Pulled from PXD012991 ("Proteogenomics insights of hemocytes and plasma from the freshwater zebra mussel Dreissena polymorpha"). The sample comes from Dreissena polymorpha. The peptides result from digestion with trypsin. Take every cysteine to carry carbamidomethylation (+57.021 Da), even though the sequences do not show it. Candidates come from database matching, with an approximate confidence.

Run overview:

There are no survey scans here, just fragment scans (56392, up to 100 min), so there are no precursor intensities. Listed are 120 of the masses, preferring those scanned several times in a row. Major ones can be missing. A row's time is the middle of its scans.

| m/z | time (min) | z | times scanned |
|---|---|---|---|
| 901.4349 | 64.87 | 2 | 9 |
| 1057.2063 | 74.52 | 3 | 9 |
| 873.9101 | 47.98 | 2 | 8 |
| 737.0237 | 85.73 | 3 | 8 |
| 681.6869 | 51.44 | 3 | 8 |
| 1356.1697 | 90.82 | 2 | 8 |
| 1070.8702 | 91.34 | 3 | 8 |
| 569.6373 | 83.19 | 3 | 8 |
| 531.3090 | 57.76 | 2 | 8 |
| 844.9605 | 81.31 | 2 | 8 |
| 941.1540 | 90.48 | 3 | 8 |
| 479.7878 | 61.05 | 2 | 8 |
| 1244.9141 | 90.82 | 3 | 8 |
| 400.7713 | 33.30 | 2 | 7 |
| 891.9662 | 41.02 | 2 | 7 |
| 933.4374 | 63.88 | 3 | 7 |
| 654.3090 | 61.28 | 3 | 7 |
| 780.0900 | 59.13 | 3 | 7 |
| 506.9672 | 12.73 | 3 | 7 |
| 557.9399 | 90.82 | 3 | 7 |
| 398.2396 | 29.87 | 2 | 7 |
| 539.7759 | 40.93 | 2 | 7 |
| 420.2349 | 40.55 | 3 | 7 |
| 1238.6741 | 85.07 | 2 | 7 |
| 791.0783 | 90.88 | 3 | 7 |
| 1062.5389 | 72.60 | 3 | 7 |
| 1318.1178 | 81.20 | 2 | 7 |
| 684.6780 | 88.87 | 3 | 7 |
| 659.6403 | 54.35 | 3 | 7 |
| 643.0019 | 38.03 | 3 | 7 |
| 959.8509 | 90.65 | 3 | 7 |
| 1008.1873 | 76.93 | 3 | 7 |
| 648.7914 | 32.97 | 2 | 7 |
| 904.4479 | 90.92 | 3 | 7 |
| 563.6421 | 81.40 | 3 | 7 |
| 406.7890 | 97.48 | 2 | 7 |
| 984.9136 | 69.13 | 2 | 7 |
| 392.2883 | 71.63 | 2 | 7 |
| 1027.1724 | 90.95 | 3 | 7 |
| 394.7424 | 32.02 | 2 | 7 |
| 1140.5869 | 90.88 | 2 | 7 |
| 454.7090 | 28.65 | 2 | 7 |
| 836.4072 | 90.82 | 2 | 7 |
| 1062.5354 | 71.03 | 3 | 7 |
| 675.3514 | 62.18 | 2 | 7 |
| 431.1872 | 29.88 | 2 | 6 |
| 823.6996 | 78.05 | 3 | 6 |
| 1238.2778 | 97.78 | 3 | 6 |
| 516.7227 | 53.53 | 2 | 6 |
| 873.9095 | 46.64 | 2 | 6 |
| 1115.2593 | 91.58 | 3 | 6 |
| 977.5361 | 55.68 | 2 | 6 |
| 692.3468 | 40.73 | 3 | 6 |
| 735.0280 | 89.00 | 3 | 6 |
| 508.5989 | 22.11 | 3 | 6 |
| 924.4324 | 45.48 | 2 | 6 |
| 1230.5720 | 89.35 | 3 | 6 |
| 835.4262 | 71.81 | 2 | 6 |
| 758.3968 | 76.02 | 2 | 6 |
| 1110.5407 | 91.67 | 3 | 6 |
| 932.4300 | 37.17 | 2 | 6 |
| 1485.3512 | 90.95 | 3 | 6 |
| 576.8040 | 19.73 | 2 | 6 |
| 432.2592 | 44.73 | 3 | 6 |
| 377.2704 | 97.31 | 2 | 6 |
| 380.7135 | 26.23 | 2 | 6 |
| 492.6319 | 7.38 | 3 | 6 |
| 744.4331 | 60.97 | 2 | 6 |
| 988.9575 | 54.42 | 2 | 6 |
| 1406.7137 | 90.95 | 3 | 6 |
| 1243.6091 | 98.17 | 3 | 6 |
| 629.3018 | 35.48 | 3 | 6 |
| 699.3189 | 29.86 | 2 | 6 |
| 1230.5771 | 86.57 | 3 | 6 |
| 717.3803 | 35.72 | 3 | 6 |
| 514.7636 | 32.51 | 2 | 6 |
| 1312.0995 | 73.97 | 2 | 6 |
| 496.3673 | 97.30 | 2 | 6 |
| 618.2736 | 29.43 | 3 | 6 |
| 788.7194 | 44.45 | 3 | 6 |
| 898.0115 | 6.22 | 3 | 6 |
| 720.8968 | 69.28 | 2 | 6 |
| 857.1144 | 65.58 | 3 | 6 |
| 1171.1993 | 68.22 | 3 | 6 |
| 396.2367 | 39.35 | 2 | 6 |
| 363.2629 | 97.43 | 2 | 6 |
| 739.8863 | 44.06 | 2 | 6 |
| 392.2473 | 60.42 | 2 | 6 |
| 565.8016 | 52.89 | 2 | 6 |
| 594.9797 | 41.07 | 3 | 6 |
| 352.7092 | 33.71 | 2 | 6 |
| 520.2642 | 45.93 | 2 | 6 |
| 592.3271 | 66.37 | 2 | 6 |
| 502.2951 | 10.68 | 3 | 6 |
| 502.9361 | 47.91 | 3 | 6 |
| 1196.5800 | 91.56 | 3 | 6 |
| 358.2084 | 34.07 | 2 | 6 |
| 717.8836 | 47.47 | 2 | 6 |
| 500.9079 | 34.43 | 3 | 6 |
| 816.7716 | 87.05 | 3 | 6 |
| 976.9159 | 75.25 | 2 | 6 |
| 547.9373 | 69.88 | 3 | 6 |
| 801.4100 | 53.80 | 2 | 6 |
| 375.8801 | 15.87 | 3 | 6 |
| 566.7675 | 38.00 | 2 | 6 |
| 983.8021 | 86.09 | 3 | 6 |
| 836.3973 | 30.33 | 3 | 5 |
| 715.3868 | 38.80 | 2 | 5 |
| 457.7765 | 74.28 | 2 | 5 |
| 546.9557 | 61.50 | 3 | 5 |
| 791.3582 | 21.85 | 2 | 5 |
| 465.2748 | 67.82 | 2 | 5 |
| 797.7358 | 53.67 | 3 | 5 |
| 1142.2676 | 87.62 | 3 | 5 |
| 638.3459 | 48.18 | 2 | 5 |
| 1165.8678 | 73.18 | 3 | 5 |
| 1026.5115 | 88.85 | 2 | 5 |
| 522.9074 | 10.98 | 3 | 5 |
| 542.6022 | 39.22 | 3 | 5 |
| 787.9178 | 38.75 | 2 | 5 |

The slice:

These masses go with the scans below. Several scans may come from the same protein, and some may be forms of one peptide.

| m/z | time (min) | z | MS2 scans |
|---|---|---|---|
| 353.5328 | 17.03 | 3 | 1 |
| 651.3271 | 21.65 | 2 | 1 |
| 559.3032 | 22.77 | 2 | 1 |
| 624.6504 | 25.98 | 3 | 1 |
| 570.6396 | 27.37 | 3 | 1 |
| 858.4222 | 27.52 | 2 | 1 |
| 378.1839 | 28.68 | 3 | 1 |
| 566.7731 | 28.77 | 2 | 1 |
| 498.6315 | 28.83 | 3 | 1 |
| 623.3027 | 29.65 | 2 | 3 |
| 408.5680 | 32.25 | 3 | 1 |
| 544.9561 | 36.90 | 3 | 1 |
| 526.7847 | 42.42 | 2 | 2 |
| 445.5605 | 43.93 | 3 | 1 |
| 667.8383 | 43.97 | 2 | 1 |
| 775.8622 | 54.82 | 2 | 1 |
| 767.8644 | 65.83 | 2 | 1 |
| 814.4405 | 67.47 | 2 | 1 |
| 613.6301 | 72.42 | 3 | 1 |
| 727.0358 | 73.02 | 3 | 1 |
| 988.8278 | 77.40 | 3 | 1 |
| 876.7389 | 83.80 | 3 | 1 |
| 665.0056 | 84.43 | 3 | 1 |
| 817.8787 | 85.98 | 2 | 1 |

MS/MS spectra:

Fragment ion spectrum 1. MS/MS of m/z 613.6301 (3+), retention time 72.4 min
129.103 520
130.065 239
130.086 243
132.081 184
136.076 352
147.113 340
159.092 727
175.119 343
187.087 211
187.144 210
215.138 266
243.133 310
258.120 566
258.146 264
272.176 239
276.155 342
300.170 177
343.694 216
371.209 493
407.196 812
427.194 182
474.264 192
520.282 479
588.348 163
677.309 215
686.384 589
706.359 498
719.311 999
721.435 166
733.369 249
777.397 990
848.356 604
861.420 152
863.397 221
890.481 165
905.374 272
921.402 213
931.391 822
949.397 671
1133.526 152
Peak identities: {"y1+ +K": 147.113, "y2+ +E": 276.155, "y3+ +M": 407.196, "y4+ +I": 520.282, "y5+ +W": 706.359, "y6+ +A": 777.397, "y7+ +I": 890.481, "b6+": 719.311, "b7+ +E": 848.356, "b8+ +T": 949.397, "b10+ +IA": 1133.526, "y1-H2O+": 129.103, "y1-NH3+": 130.086, "y2-H2O+": 258.146, "b4-H2O++": 258.120, "b8-H2O+": 931.391, "a8+": 921.402, "int TI-CO": 187.144, "int TI": 215.138, "int WI-CO": 272.176, "int WI": 300.170, "int IAW": 371.209, "Imm-W": 159.092}
Match: FNRDADETIAWIMEK
Confidence: secure
Protein: Uncharacterized protein (DPMN_194383, A0A9D3Y057)

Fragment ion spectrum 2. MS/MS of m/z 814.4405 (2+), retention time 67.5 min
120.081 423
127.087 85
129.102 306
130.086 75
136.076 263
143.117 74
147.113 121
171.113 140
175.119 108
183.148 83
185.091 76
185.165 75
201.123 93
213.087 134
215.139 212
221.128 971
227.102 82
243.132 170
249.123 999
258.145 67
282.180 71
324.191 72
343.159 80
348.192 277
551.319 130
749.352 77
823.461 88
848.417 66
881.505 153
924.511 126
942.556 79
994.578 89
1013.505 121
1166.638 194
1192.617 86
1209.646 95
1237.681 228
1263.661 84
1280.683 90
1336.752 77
Peak identities: {"y1+ +K": 147.113, "y4+ +YLQ": 551.319, "y6+ +TK(carb)": 823.461, "y7+ +T": 924.511, "y10+ +GDI": 1209.646, "y11+ +A": 1280.683, "b2+ +TF": 249.123, "b3+ +V": 348.192, "y1-H2O+": 129.102, "y1-NH3+": 130.086, "y2-NH3+": 258.145, "y10-NH3+": 1192.617, "y11-NH3+": 1263.661, "a2+": 221.128, "int VA-CO": 143.117, "int VA": 171.113, "int IT": 215.139, "int VAGD": 343.159, "Imm-F": 120.081, "Imm-Y": 136.076}
Match: TFVAGDITTK(carb)YLQK
Confidence: probable
Protein: Propionyl-CoA carboxylase alpha chain, mitochondrial (DPMN_138067, A0A9D4JEA1)

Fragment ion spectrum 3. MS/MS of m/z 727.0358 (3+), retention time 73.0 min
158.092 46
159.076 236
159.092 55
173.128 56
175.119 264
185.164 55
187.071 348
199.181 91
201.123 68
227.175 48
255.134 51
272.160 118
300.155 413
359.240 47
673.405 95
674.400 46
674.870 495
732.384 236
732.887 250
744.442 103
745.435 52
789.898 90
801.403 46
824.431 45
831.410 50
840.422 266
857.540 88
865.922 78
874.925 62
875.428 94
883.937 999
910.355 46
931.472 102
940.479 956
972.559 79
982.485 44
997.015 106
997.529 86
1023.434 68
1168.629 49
Peak identities: {"y1+ +R": 175.119, "y3+ +AL": 359.240, "y6+ +SVQ": 673.405, "y7+ +A": 744.442, "y12++": 674.870, "y13++ +D": 732.384, "y14++ +D": 789.898, "y15++ +T": 840.422, "y16++ +S": 883.937, "y17++ +L": 940.479, "y18++ +I": 997.015, "b2+ +DA": 187.071, "b3+ +I": 300.155, "y1-NH3+": 158.092, "y15-H2O++": 831.410, "y16-H2O++": 874.925, "y16-NH3++": 875.428, "y17-H2O++": 931.472, "a2+": 159.076, "a3+": 272.160, "int LS-CO": 173.128, "int IL-CO": 199.181, "int LS": 201.123, "int IL": 227.175, "y13++ 13C": 732.887}
Match: DAILSTDDYGRDLASVQALR
Confidence: secure
Protein: Uncharacterized protein (DPMN_194383, A0A9D3Y057)

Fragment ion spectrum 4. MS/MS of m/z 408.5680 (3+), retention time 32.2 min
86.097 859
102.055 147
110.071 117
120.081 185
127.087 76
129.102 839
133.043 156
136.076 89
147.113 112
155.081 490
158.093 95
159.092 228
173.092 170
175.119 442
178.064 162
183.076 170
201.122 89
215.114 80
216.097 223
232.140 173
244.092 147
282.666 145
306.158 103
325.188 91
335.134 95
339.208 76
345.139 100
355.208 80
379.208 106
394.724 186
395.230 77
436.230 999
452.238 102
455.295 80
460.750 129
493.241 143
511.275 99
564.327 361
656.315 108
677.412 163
Peak identities: {"y1+ +K": 147.113, "y3+ +HA": 355.208, "y5+ +WD": 656.315, "b4+": 455.295, "y1-H2O+": 129.102, "y2-NH3+": 201.122, "b3-NH3+": 325.188, "Imm-L/I": 86.097, "Imm-H": 110.071, "Imm-W": 159.092}
Match: KVNIIWDHAK
Confidence: probable
Protein: RRM domain-containing protein (DPMN_147545, A0A9D4IZE8)
Likely also present: EATNELKGFGR, 3+, precursor 407.88. Ions: y1+ 175.119, y2+ 232.140, y3+ 379.208, y4+ 436.230, y5+ 564.327, y6+ 677.412

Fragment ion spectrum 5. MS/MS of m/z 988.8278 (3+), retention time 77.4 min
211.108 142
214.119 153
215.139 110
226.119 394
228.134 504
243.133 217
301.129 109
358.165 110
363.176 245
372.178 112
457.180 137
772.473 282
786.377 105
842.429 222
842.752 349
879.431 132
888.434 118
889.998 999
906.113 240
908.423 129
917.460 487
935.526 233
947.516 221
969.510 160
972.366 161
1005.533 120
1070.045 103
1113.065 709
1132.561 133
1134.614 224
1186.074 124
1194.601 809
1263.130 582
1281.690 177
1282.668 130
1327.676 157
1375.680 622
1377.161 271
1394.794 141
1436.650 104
Peak identities: {"y7+": 772.473, "y8+ +Y": 935.526, "y10+ +AQ": 1134.614, "y11+ +F": 1281.690, "y12+ +I": 1394.794, "y15++ +LRD": 889.998, "y16++ +D": 947.516, "y19++ +SED": 1113.065, "y20++ +Y": 1194.601, "y21++ +H": 1263.130, "y23++ +PQ": 1375.680, "y23+++": 917.460, "b2+ +NV": 214.119, "y20-NH3++": 1186.074, "b12-H2O+": 1436.650, "int TI": 215.139, "int PQ": 226.119, "int VQ": 228.134, "int HY": 301.129, "int PQH": 363.176}
Match: NVPQHYSEDDLRDIFAQYGTIVQVR at M+1
Confidence: probable
Protein: RRM domain-containing protein (DPMN_147545, A0A9D4IZE8)

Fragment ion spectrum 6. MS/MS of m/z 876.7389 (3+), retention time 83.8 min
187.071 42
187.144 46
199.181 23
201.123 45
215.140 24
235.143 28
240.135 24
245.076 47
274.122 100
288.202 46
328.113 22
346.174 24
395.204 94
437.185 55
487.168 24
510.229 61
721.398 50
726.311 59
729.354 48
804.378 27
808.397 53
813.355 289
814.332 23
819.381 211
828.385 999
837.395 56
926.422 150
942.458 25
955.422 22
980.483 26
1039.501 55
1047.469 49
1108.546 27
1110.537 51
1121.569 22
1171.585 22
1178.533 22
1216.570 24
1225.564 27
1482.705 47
Peak identities: {"y3+ +YGR": 395.204, "y4+ +D": 510.229, "y6+ +TD": 726.311, "y8+ +LS": 926.422, "y9+ +I": 1039.501, "y10+ +A": 1110.537, "y11+ +D": 1225.564, "y13+ +EK": 1482.705, "b2+ +DA": 187.071}
Match: DADETIAWIMEKDAILSTDDYGR
Confidence: probable
Protein: Uncharacterized protein (DPMN_194383, A0A9D3Y057)

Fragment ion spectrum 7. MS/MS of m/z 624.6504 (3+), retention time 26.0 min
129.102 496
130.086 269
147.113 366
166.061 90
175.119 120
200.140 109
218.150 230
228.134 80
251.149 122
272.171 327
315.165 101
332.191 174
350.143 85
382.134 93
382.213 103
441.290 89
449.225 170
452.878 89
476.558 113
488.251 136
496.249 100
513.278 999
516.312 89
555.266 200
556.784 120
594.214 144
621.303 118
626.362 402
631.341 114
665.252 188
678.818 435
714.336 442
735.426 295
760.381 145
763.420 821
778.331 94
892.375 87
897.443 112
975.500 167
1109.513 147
Peak identities: {"y1+ +K": 147.113, "y2+ +A": 218.150, "y3+ +N": 332.191, "y5+ +AI": 516.312, "y6+ +D": 631.341, "y7+ +E": 760.381, "y8+ +H": 897.443, "y8++": 449.225, "y10+ +PD": 1109.513, "y10++": 555.266, "b4+": 513.278, "b5+ +I": 626.362, "b6+ +H": 763.420, "b6++": 382.213, "b8+ +PD": 975.500, "b8++": 488.251, "b9++ +H": 556.784, "b10++ +E": 621.303, "b11++ +D": 678.818, "b12++ +A": 714.336, "y1-H2O+": 129.102, "y1-NH3+": 130.086, "y2-H2O+": 200.140, "y3-NH3+": 315.165, "b4-NH3+": 496.249, "a6+": 735.426, "int IN": 228.134, "int IH": 251.149, "int HPD": 350.143, "int DHE": 382.134, "int PDHED": 594.214, "int PDHEDA": 665.252}
Match: RLQDIHPDHEDAINAK
Confidence: secure
Protein: Uncharacterized protein (DPMN_194383, A0A9D3Y057)

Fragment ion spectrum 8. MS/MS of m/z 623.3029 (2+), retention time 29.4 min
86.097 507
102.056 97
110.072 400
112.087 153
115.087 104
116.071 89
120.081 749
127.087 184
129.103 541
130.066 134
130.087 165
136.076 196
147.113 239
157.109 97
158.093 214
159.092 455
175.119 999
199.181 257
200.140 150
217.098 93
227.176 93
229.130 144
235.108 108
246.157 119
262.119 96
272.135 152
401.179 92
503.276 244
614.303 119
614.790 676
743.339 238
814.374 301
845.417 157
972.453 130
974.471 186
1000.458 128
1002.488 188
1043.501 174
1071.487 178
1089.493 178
Peak identities: {"y1+ +R": 175.119, "y2+ +A": 246.157, "y4+ +AW": 503.276, "y7+ +VNE": 845.417, "y8+ +E": 974.471, "y9+ +D": 1089.493, "b2+ +RD": 272.135, "b3+ +E": 401.179, "b6+ +VNE": 743.339, "b7+ +A": 814.374, "b8+ +W": 1000.458, "b9+ +A": 1071.487, "y1-H2O+": 157.109, "y1-NH3+": 158.093, "y2-NH3+": 229.130, "a8+": 972.453, "prec-H2O++": 614.303, "prec-NH3++": 614.790, "Imm-E": 102.056, "Imm-R-NH3": 112.087, "Imm-W": 159.092}
Match: RDEVNEAWAR
Confidence: secure
Protein: Uncharacterized protein (DPMN_194383, A0A9D3Y057)

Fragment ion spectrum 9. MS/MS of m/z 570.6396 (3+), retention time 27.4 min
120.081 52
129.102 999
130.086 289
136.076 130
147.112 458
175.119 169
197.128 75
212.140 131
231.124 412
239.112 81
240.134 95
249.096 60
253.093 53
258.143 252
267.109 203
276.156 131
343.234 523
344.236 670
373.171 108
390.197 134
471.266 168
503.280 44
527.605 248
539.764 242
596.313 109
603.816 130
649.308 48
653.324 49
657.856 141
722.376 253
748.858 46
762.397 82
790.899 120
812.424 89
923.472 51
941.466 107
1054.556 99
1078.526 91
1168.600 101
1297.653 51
Peak identities: {"y1+ +K": 147.112, "y2+ +E": 276.156, "y3+ +N": 390.197, "y4+ +L": 503.280, "y12++": 657.856, "y13++ +E": 722.376, "y14++ +H": 790.899, "y14+++": 527.605, "b11++": 603.816, "y1-H2O+": 129.102, "y1-NH3+": 130.086, "y2-H2O+": 258.143, "y3-NH3+": 373.171}
Match: KHEGVERDLAALNEK at M+1
Confidence: secure
Protein: Uncharacterized protein (DPMN_194383, A0A9D3Y057)

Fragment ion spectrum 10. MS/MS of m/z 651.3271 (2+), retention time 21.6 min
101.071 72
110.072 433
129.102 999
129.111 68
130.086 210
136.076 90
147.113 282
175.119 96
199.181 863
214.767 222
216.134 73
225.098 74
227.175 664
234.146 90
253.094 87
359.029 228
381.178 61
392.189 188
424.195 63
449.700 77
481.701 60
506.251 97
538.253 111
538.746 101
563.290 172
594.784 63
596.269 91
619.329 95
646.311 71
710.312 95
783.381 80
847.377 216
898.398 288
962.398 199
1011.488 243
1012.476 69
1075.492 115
Peak identities: {"y1+ +K": 147.113, "y2+ +S": 234.146, "y3+ +M(ox)": 381.178, "y5+ +TN": 596.269, "y6+ +N": 710.312, "y7+ +H": 847.377, "y7++": 424.195, "y8+ +D": 962.398, "y8++": 481.701, "y9+ +I": 1075.492, "y9++": 538.253, "y10++ +L": 594.784, "b2+ +IL": 227.175, "y1-H2O+": 129.102, "y1-NH3+": 130.086, "y2-H2O+": 216.134, "y6-CH4SO+": 646.311, "y7-CH4SO++": 392.189, "y8-CH4SO+": 898.398, "y9-CH4SO+": 1011.488, "a2+": 199.181, "prec-CH4SO++": 619.329, "int DH-CO": 225.098, "int DH": 253.094, "Imm-H": 110.072}
Match: ILIDHNTNM(ox)SK
Confidence: secure
Protein: RRM domain-containing protein (DPMN_147545, A0A9D4IZE8)

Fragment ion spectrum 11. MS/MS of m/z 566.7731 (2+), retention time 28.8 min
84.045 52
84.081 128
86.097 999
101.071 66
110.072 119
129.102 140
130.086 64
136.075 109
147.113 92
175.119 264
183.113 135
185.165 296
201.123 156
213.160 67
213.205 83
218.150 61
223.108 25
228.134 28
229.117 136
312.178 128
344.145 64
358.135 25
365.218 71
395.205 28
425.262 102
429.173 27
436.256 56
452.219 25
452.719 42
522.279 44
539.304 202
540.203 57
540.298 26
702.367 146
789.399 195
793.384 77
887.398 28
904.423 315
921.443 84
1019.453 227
Peak identities: {"y1+ +R": 175.119, "y2+ +H": 312.178, "y3+ +L": 425.262, "y4+ +N": 539.304, "y5+ +Y": 702.367, "y6+ +S": 789.399, "y6++": 395.205, "y7+ +D": 904.423, "y7++": 452.719, "y8+ +D": 1019.453, "b2+ +LD": 229.117, "b3+ +D": 344.145, "y4-NH3+": 522.279, "y7-NH3+": 887.398, "a2+": 201.123, "int NL": 228.134, "Imm-L/I": 86.097, "Imm-H": 110.072, "Imm-Y": 136.075}
Match: LDDSYNLHR
Confidence: secure
Protein: Uncharacterized protein (DPMN_194383, A0A9D3Y057)

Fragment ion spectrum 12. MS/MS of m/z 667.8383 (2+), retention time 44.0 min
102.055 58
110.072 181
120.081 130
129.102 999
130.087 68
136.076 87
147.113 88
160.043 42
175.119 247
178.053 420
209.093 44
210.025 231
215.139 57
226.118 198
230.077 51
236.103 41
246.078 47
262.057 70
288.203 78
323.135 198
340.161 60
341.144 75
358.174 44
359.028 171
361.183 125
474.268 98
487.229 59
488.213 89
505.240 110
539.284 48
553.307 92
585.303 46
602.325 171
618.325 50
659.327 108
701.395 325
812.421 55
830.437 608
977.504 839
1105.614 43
Peak identities: {"y1+ +R": 175.119, "y3+ +GE": 361.183, "y4+ +I": 474.268, "y5+ +Q": 602.325, "y6+ +V": 701.395, "y7+ +E": 830.437, "y8+ +F": 977.504, "y9++ +K": 553.307, "b2+ +DN": 230.077, "b3+ +K": 358.174, "b4+ +F": 505.240, "y5-NH3+": 585.303, "y7-H2O+": 812.421, "b3-H2O+": 340.161, "b3-NH3+": 341.144, "b4-H2O+": 487.229, "b4-NH3+": 488.213, "prec-NH3++": 659.327, "Imm-E": 102.055, "Imm-F": 120.081}
Match: DNKFEVQIGER
Confidence: secure
Protein: Propionyl-CoA carboxylase alpha chain, mitochondrial (DPMN_138067, A0A9D4JEA1)

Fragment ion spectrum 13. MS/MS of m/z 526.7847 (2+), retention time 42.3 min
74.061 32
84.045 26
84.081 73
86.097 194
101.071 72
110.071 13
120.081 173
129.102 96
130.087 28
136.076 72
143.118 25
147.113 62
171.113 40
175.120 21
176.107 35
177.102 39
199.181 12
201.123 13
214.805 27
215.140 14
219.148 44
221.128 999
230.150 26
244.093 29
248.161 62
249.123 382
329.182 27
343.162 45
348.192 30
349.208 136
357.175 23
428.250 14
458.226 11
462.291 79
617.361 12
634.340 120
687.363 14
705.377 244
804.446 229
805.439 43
Against scan 2, this peptide measures about 575.31 Da lighter. The peaks in common include scan 2's b2+, b3+ and y1+. Moved by the same mass: scan 2's y7+ to 349.208 (y3+ here), y10+ to 634.340 (y6+ here), y11+ to 705.377 (y7+ here).
Peak identities: {"y1+ +K": 147.113, "y2+ +T": 248.161, "y3+ +T": 349.208, "y4+ +I": 462.291, "y6+ +GD": 634.340, "y7+ +A": 705.377, "y8+ +V": 804.446, "b2+ +TF": 249.123, "b3+ +V": 348.192, "y1-H2O+": 129.102, "y1-NH3+": 130.087, "y2-H2O+": 230.150, "y7-H2O+": 687.363, "a1+": 74.061, "a2+": 221.128, "int VA-CO": 143.118, "int VA": 171.113, "int IT": 215.140, "int AGD": 244.093, "int VAGD": 343.162, "int AGDI": 357.175, "Imm-K-NH3": 84.081, "Imm-L/I": 86.097, "Imm-F": 120.081}
Match: TFVAGDITTK
Confidence: secure
Protein: Propionyl-CoA carboxylase alpha chain, mitochondrial (DPMN_138067, A0A9D4JEA1)

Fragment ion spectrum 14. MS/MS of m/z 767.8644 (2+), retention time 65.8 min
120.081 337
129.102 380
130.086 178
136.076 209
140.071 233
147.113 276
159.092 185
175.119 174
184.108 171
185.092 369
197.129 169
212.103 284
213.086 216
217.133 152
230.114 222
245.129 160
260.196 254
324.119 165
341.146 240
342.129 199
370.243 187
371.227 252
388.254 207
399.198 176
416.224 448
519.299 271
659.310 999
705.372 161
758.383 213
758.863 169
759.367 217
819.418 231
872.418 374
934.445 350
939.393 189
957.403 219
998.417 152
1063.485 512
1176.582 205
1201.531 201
Peak identities: {"y1+ +K": 147.113, "y2+ +L": 260.196, "y3+ +Q": 388.254, "y4+ +M": 519.299, "y5+ +W": 705.372, "y6+ +N": 819.418, "y7+ +D": 934.445, "y8+ +E": 1063.485, "y9+ +I": 1176.582, "b2+ +QT": 230.114, "y1-H2O+": 129.102, "y1-NH3+": 130.086, "y3-H2O+": 370.243, "y3-NH3+": 371.227, "b2-H2O+": 212.103, "b2-NH3+": 213.086, "b3-H2O+": 341.146, "b3-NH3+": 342.129, "b8-H2O+": 998.417, "prec-H2O++": 758.863, "Imm-W": 159.092, "prec-H2O++ 13C": 759.367}
Match: QTEIEDNWMQLK
Confidence: secure
Protein: Uncharacterized protein (DPMN_194383, A0A9D3Y057)
Likely also present: FADEHVNGSPFLLNVGGEPSGR, 3+, precursor 767.04. Ions: y1+ 175.119, y4+ 416.224, y7+ 659.310, y8+ 758.383, y9+ 872.418, b9+ 957.403, b11+ 1201.531

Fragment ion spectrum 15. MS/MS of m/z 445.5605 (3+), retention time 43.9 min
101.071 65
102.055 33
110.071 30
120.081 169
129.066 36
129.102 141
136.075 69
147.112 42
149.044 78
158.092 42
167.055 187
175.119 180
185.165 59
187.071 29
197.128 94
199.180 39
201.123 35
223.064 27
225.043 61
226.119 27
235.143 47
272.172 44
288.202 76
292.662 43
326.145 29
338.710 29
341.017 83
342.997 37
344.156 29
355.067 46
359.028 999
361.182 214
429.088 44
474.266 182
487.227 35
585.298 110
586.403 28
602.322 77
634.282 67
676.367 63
Same neutral mass as scan 12, in a different charge state and at about the same time. Recurring here: scan 12's y1+, y3+, y4+ and y5+.
Peak identities: {"y1+ +R": 175.119, "y3+ +GE": 361.182, "y4+ +I": 474.266, "y5+ +Q": 602.322, "b5+": 634.282, "y1-NH3+": 158.092, "y3-NH3+": 344.156, "y5-NH3+": 585.298, "y5-H2O++": 292.662, "b4-H2O+": 487.227, "Imm-Q": 101.071, "Imm-E": 102.055, "Imm-F": 120.081}
Match: DNKFEVQIGER
Confidence: secure
Protein: Propionyl-CoA carboxylase alpha chain, mitochondrial (DPMN_138067, A0A9D4JEA1)

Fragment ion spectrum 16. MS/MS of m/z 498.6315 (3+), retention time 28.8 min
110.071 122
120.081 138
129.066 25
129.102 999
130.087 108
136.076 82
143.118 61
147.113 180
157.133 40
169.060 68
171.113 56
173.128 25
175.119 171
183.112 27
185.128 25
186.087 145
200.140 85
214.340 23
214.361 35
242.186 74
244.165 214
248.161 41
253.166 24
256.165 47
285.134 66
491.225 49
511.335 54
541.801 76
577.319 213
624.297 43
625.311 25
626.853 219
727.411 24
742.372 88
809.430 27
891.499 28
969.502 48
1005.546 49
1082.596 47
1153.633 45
Peak identities: {"y1+ +K": 147.113, "y2+ +T": 248.161, "y7+": 742.372, "y9+ +AR": 969.502, "y10+ +L": 1082.596, "y10++": 541.801, "y11+ +A": 1153.633, "y11++": 577.319, "y12++ +V": 626.853, "b2+ +IK": 242.186, "y1-H2O+": 129.102, "y1-NH3+": 130.087, "int ALA": 256.165}
Match: IKVALARPPGENTK
Confidence: secure
Protein: RRM domain-containing protein (DPMN_147545, A0A9D4IZE8)

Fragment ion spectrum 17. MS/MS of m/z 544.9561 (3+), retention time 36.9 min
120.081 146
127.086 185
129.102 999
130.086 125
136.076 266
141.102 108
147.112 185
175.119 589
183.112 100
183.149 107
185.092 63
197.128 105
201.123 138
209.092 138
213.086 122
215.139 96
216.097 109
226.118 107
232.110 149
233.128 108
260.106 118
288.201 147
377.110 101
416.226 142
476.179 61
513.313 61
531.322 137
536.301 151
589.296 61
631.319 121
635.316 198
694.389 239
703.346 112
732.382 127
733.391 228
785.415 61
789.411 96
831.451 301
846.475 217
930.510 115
Peak identities: {"y1+ +R": 175.119, "y4+ +LKD": 531.322, "y5+ +Y": 694.389, "y6+ +H": 831.451, "y6++": 416.226, "y7+ +V": 930.510, "b6+": 703.346, "y4-H2O+": 513.313, "int CTD": 377.110, "int VCTD": 476.179, "Imm-Y": 136.076}
Match: KVCTDVVHYLKDR
Confidence: probable
Protein: F-BAR domain-containing protein (DPMN_011878, A0A9D4N4H7)

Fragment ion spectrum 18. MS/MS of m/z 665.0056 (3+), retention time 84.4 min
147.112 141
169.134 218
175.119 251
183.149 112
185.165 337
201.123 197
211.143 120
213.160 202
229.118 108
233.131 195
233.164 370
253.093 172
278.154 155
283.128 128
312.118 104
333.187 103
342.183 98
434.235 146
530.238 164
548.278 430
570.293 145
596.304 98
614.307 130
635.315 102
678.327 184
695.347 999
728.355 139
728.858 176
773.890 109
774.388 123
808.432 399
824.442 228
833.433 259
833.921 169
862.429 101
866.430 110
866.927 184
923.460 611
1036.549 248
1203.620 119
Peak identities: {"y1+ +K": 147.112, "y2+ +M": 278.154, "y4+ +HD": 530.238, "y12++": 773.890, "y14++ +AD": 866.927, "y15++ +L": 923.460, "a2+": 233.164, "y12++ 13C": 774.388}
Match: FLADFRDLVSWIHDMK
Confidence: probable
Protein: Uncharacterized protein (DPMN_194383, A0A9D3Y057)

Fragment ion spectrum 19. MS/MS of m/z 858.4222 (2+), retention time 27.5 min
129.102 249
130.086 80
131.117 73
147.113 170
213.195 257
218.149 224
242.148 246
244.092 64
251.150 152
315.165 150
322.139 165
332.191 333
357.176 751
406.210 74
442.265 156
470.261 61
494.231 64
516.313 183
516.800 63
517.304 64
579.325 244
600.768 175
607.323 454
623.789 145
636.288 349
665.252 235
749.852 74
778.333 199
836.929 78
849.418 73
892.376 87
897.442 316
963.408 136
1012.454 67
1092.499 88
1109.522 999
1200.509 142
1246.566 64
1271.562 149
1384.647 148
Relative to scan 7, this peptide measures about 156.10 Da lighter. Shared peaks include that scan's y1+, y2+, y3+, y5+, y8+ and y10+. Moved by the same mass, divided by the ion's charge: that scan's b4+ to 357.176 (b3+ here), b5+ to 470.261 (b4+ here), b6+ to 607.323 (b5+ here), b11++ to 600.768 (b10++ here), b12++ to 636.288 (b11++ here).
Peak identities: {"y1+ +K": 147.113, "y2+ +A": 218.149, "y3+ +N": 332.191, "y5+ +AI": 516.313, "y8+ +HED": 897.442, "y9+ +D": 1012.454, "y10+ +P": 1109.522, "y11+ +H": 1246.566, "y11++": 623.789, "b2+ +LQ": 242.148, "b3+ +D": 357.176, "b4+ +I": 470.261, "b5+ +H": 607.323, "b10+": 1200.509, "b10++": 600.768, "b11+ +A": 1271.562, "b11++": 636.288, "b12+ +I": 1384.647, "b13++ +N": 749.852, "y1-H2O+": 129.102, "y1-NH3+": 130.086, "y3-NH3+": 315.165, "y10-NH3+": 1092.499, "a4+": 442.265, "a5+": 579.325, "prec-H2O++": 849.418, "int QD": 244.092, "int IH": 251.150, "int QDIH": 494.231, "int PDHEDA": 665.252}
Match: LQDIHPDHEDAINAK
Confidence: secure
Protein: Uncharacterized protein (DPMN_194383, A0A9D3Y057)

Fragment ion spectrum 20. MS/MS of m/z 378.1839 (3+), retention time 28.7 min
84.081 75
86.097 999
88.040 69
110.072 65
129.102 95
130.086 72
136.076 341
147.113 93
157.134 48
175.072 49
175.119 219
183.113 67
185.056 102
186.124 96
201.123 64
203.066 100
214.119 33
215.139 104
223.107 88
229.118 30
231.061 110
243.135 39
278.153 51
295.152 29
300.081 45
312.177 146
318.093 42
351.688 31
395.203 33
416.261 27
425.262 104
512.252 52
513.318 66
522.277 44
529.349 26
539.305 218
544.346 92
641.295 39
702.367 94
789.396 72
The same neutral mass as scan 11, in a different charge state and at about the same time. The peaks in common include that scan's b2+, y1+, y2+, y3+, y4+, y5+, y6+ and y6++.
Peak identities: {"y1+ +R": 175.119, "y2+ +H": 312.177, "y3+ +L": 425.262, "y4+ +N": 539.305, "y5+ +Y": 702.367, "y5++": 351.688, "y6+ +S": 789.396, "y6++": 395.203, "b2+ +LD": 229.118, "y2-NH3+": 295.152, "y4-NH3+": 522.277, "a2+": 201.123, "int DS-CO": 175.072, "int DS-H2O": 185.056, "int DS": 203.066, "int DD": 231.061, "int DDS-H2O": 300.081, "int DDS": 318.093, "Imm-L/I": 86.097, "Imm-D": 88.040, "Imm-H": 110.072, "Imm-Y": 136.076}
Match: LDDSYNLHR
Confidence: secure
Protein: Uncharacterized protein (DPMN_194383, A0A9D3Y057)

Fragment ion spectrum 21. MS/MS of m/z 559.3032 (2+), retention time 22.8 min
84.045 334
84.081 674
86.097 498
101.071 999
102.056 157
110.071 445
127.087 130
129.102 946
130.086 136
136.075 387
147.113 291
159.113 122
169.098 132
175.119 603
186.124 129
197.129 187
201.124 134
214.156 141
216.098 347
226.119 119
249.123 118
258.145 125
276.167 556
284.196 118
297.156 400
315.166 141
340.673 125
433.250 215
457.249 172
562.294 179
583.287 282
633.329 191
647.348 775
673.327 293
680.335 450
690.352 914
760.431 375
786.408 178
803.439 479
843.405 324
Peak identities: {"y1+ +R": 175.119, "y3+ +SK(carb)": 433.250, "y4+ +E": 562.294, "y5+ +A": 633.329, "y6+ +G": 690.352, "y7+ +L": 803.439, "b3+ +VSQ": 315.166, "y6-NH3+": 673.327, "y7-NH3+": 786.408, "y8-H2O++": 457.249, "b2-H2O+": 169.098, "b3-H2O+": 297.156, "a2+": 159.113, "Imm-E-H2O": 84.045, "Imm-L/I": 86.097, "Imm-Q": 101.071, "Imm-E": 102.056}
Match: VSQLGAESK(carb)R
Confidence: probable
Protein: Uncharacterized protein (DPMN_194383, A0A9D3Y057)

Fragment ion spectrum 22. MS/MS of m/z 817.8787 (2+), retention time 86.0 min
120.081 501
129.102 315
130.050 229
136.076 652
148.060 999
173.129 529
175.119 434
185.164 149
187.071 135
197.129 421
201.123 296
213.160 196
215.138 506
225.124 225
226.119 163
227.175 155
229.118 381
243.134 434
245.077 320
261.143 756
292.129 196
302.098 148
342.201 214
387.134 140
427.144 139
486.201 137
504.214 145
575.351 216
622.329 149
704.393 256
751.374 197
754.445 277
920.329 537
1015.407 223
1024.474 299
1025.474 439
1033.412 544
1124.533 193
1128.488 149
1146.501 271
Peak identities: {"y1+ +E": 148.060, "y2+ +L": 261.143, "b5+": 504.214, "b9+": 920.329, "b10+ +I": 1033.412, "b11+ +L": 1146.501, "y1-H2O+": 130.050, "y2-H2O+": 243.134, "b4-H2O+": 387.134, "b5-H2O+": 486.201, "b10-H2O+": 1015.407, "b11-H2O+": 1128.488, "int DEG": 302.098, "int DIL": 342.201}
Match: MGDTVDEGDILVELE
Confidence: probable
Protein: Propionyl-CoA carboxylase alpha chain, mitochondrial (DPMN_138067, A0A9D4JEA1)

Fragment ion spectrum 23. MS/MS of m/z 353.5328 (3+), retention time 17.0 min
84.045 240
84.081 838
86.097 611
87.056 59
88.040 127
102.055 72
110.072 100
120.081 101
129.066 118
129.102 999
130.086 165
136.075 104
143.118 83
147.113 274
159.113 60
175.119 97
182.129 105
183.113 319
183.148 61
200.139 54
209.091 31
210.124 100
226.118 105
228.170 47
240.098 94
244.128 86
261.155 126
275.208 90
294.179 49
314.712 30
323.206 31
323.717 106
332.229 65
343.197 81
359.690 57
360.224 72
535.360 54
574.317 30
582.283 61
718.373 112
Peak identities: {"y1+ +K": 147.113, "y2+ +K": 275.208, "y6+": 718.373, "y6++": 359.690, "y1-H2O+": 129.102, "y1-NH3+": 130.086, "b2-H2O+": 210.124, "b3-H2O+": 323.206, "a2+": 200.139, "Imm-Q-NH3": 84.045, "Imm-K-NH3": 84.081, "Imm-L/I": 86.097, "Imm-N": 87.056, "Imm-D": 88.040}
Match: QVIDDNVKK
Confidence: probable
Protein: F-BAR domain-containing protein (DPMN_011878, A0A9D4N4H7)

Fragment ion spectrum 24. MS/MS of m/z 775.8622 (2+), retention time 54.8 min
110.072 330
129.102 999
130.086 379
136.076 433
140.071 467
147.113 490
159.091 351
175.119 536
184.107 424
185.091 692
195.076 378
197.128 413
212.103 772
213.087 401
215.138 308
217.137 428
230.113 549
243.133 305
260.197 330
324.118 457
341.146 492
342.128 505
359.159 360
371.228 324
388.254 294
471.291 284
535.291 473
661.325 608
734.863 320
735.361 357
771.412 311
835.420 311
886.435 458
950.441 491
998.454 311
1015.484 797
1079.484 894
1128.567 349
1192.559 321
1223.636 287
Compared with scan 14, the neutral mass is about 16.00 Da heavier. Shared peaks include that scan's b2+, y1+, y2+ and y3+. Shifted by that mass: scan 14's y4+ to 535.291, y6+ to 835.420, y7+ to 950.441, y8+ to 1079.484, y9+ to 1192.559.
Peak identities: {"y1+ +K": 147.113, "y2+ +L": 260.197, "y3+ +Q": 388.254, "y4+ +M(ox)": 535.291, "y6+ +NW": 835.420, "y7+ +D": 950.441, "y8+ +E": 1079.484, "y9+ +I": 1192.559, "b2+ +QT": 230.113, "b3+ +E": 359.159, "y1-H2O+": 129.102, "y1-NH3+": 130.086, "y3-NH3+": 371.228, "y4-CH4SO+": 471.291, "y6-CH4SO+": 771.412, "y7-CH4SO+": 886.435, "y8-CH4SO+": 1015.484, "y9-CH4SO+": 1128.567, "b2-H2O+": 212.103, "b2-NH3+": 213.087, "b3-H2O+": 341.146, "b3-NH3+": 342.128, "int EI-CO": 215.138, "int EI": 243.133, "Imm-W": 159.091}
Match: QTEIEDNWM(ox)QLK
Confidence: secure
Protein: Uncharacterized protein (DPMN_194383, A0A9D3Y057)

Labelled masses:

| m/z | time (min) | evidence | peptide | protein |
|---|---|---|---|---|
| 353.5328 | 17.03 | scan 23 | QVIDDNVKK | F-BAR domain-containing protein (A0A9D4N4H7) |
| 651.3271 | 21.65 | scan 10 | ILIDHNTNM(ox)SK | RRM domain-containing protein (A0A9D4IZE8) |
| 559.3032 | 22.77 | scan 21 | VSQLGAESK(carb)R | Uncharacterized protein (A0A9D3Y057) |
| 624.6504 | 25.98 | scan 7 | RLQDIHPDHEDAINAK | Uncharacterized protein (A0A9D3Y057) |
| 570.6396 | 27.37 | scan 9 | KHEGVERDLAALNEK at M+1 | Uncharacterized protein (A0A9D3Y057) |
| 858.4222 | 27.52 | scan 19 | LQDIHPDHEDAINAK | Uncharacterized protein (A0A9D3Y057) |
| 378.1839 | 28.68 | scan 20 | LDDSYNLHR | Uncharacterized protein (A0A9D3Y057) |
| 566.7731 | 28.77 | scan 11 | LDDSYNLHR | Uncharacterized protein (A0A9D3Y057) |
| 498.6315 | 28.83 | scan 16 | IKVALARPPGENTK | RRM domain-containing protein (A0A9D4IZE8) |
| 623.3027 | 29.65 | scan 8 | RDEVNEAWAR | Uncharacterized protein (A0A9D3Y057) |
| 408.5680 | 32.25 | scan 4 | KVNIIWDHAK | RRM domain-containing protein (A0A9D4IZE8) |
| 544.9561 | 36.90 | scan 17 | KVCTDVVHYLKDR | F-BAR domain-containing protein (A0A9D4N4H7) |
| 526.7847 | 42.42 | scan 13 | TFVAGDITTK | Propionyl-CoA carboxylase alpha chain, mitochondrial (A0A9D4JEA1) |
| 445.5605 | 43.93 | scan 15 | DNKFEVQIGER | Propionyl-CoA carboxylase alpha chain, mitochondrial (A0A9D4JEA1) |
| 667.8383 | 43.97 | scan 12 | DNKFEVQIGER | Propionyl-CoA carboxylase alpha chain, mitochondrial (A0A9D4JEA1) |
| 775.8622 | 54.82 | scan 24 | QTEIEDNWM(ox)QLK | Uncharacterized protein (A0A9D3Y057) |
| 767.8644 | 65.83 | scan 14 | QTEIEDNWMQLK | Uncharacterized protein (A0A9D3Y057) |
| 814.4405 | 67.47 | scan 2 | TFVAGDITTK(carb)YLQK | Propionyl-CoA carboxylase alpha chain, mitochondrial (A0A9D4JEA1) |
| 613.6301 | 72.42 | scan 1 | FNRDADETIAWIMEK | Uncharacterized protein (A0A9D3Y057) |
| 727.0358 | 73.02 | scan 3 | DAILSTDDYGRDLASVQALR | Uncharacterized protein (A0A9D3Y057) |
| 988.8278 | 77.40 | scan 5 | NVPQHYSEDDLRDIFAQYGTIVQVR at M+1 | RRM domain-containing protein (A0A9D4IZE8) |
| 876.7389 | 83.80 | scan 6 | DADETIAWIMEKDAILSTDDYGR | Uncharacterized protein (A0A9D3Y057) |
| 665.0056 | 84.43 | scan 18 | FLADFRDLVSWIHDMK | Uncharacterized protein (A0A9D3Y057) |
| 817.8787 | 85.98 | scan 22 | MGDTVDEGDILVELE | Propionyl-CoA carboxylase alpha chain, mitochondrial (A0A9D4JEA1) |

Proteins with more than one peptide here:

- Scans 1, 3, 6, 7, 8, 9, 11, 14, 18, 19, 20, 21 and 24: 11 peptides of Uncharacterized protein (DPMN_194383, A0A9D3Y057). These scans cover residues 113-122, 143-177, 179-230 and 240-264 of its 295 residues.
- Scans 2, 12, 13, 15 and 22: 4 peptides of Propionyl-CoA carboxylase alpha chain, mitochondrial (DPMN_138067, A0A9D4JEA1). These scans cover residues 464-477, 549-559 and 685-699 of its 699 residues.
- Scans 4, 5, 10 and 16: 4 peptides of RRM domain-containing protein (DPMN_147545, A0A9D4IZE8). These scans cover residues 81-94, 102-137 and 317-326 of its 369 residues.
- Scans 17 and 23: 2 peptides of F-BAR domain-containing protein (DPMN_011878, A0A9D4N4H7). These scans cover residues 34-46 and 117-125 of its 347 residues.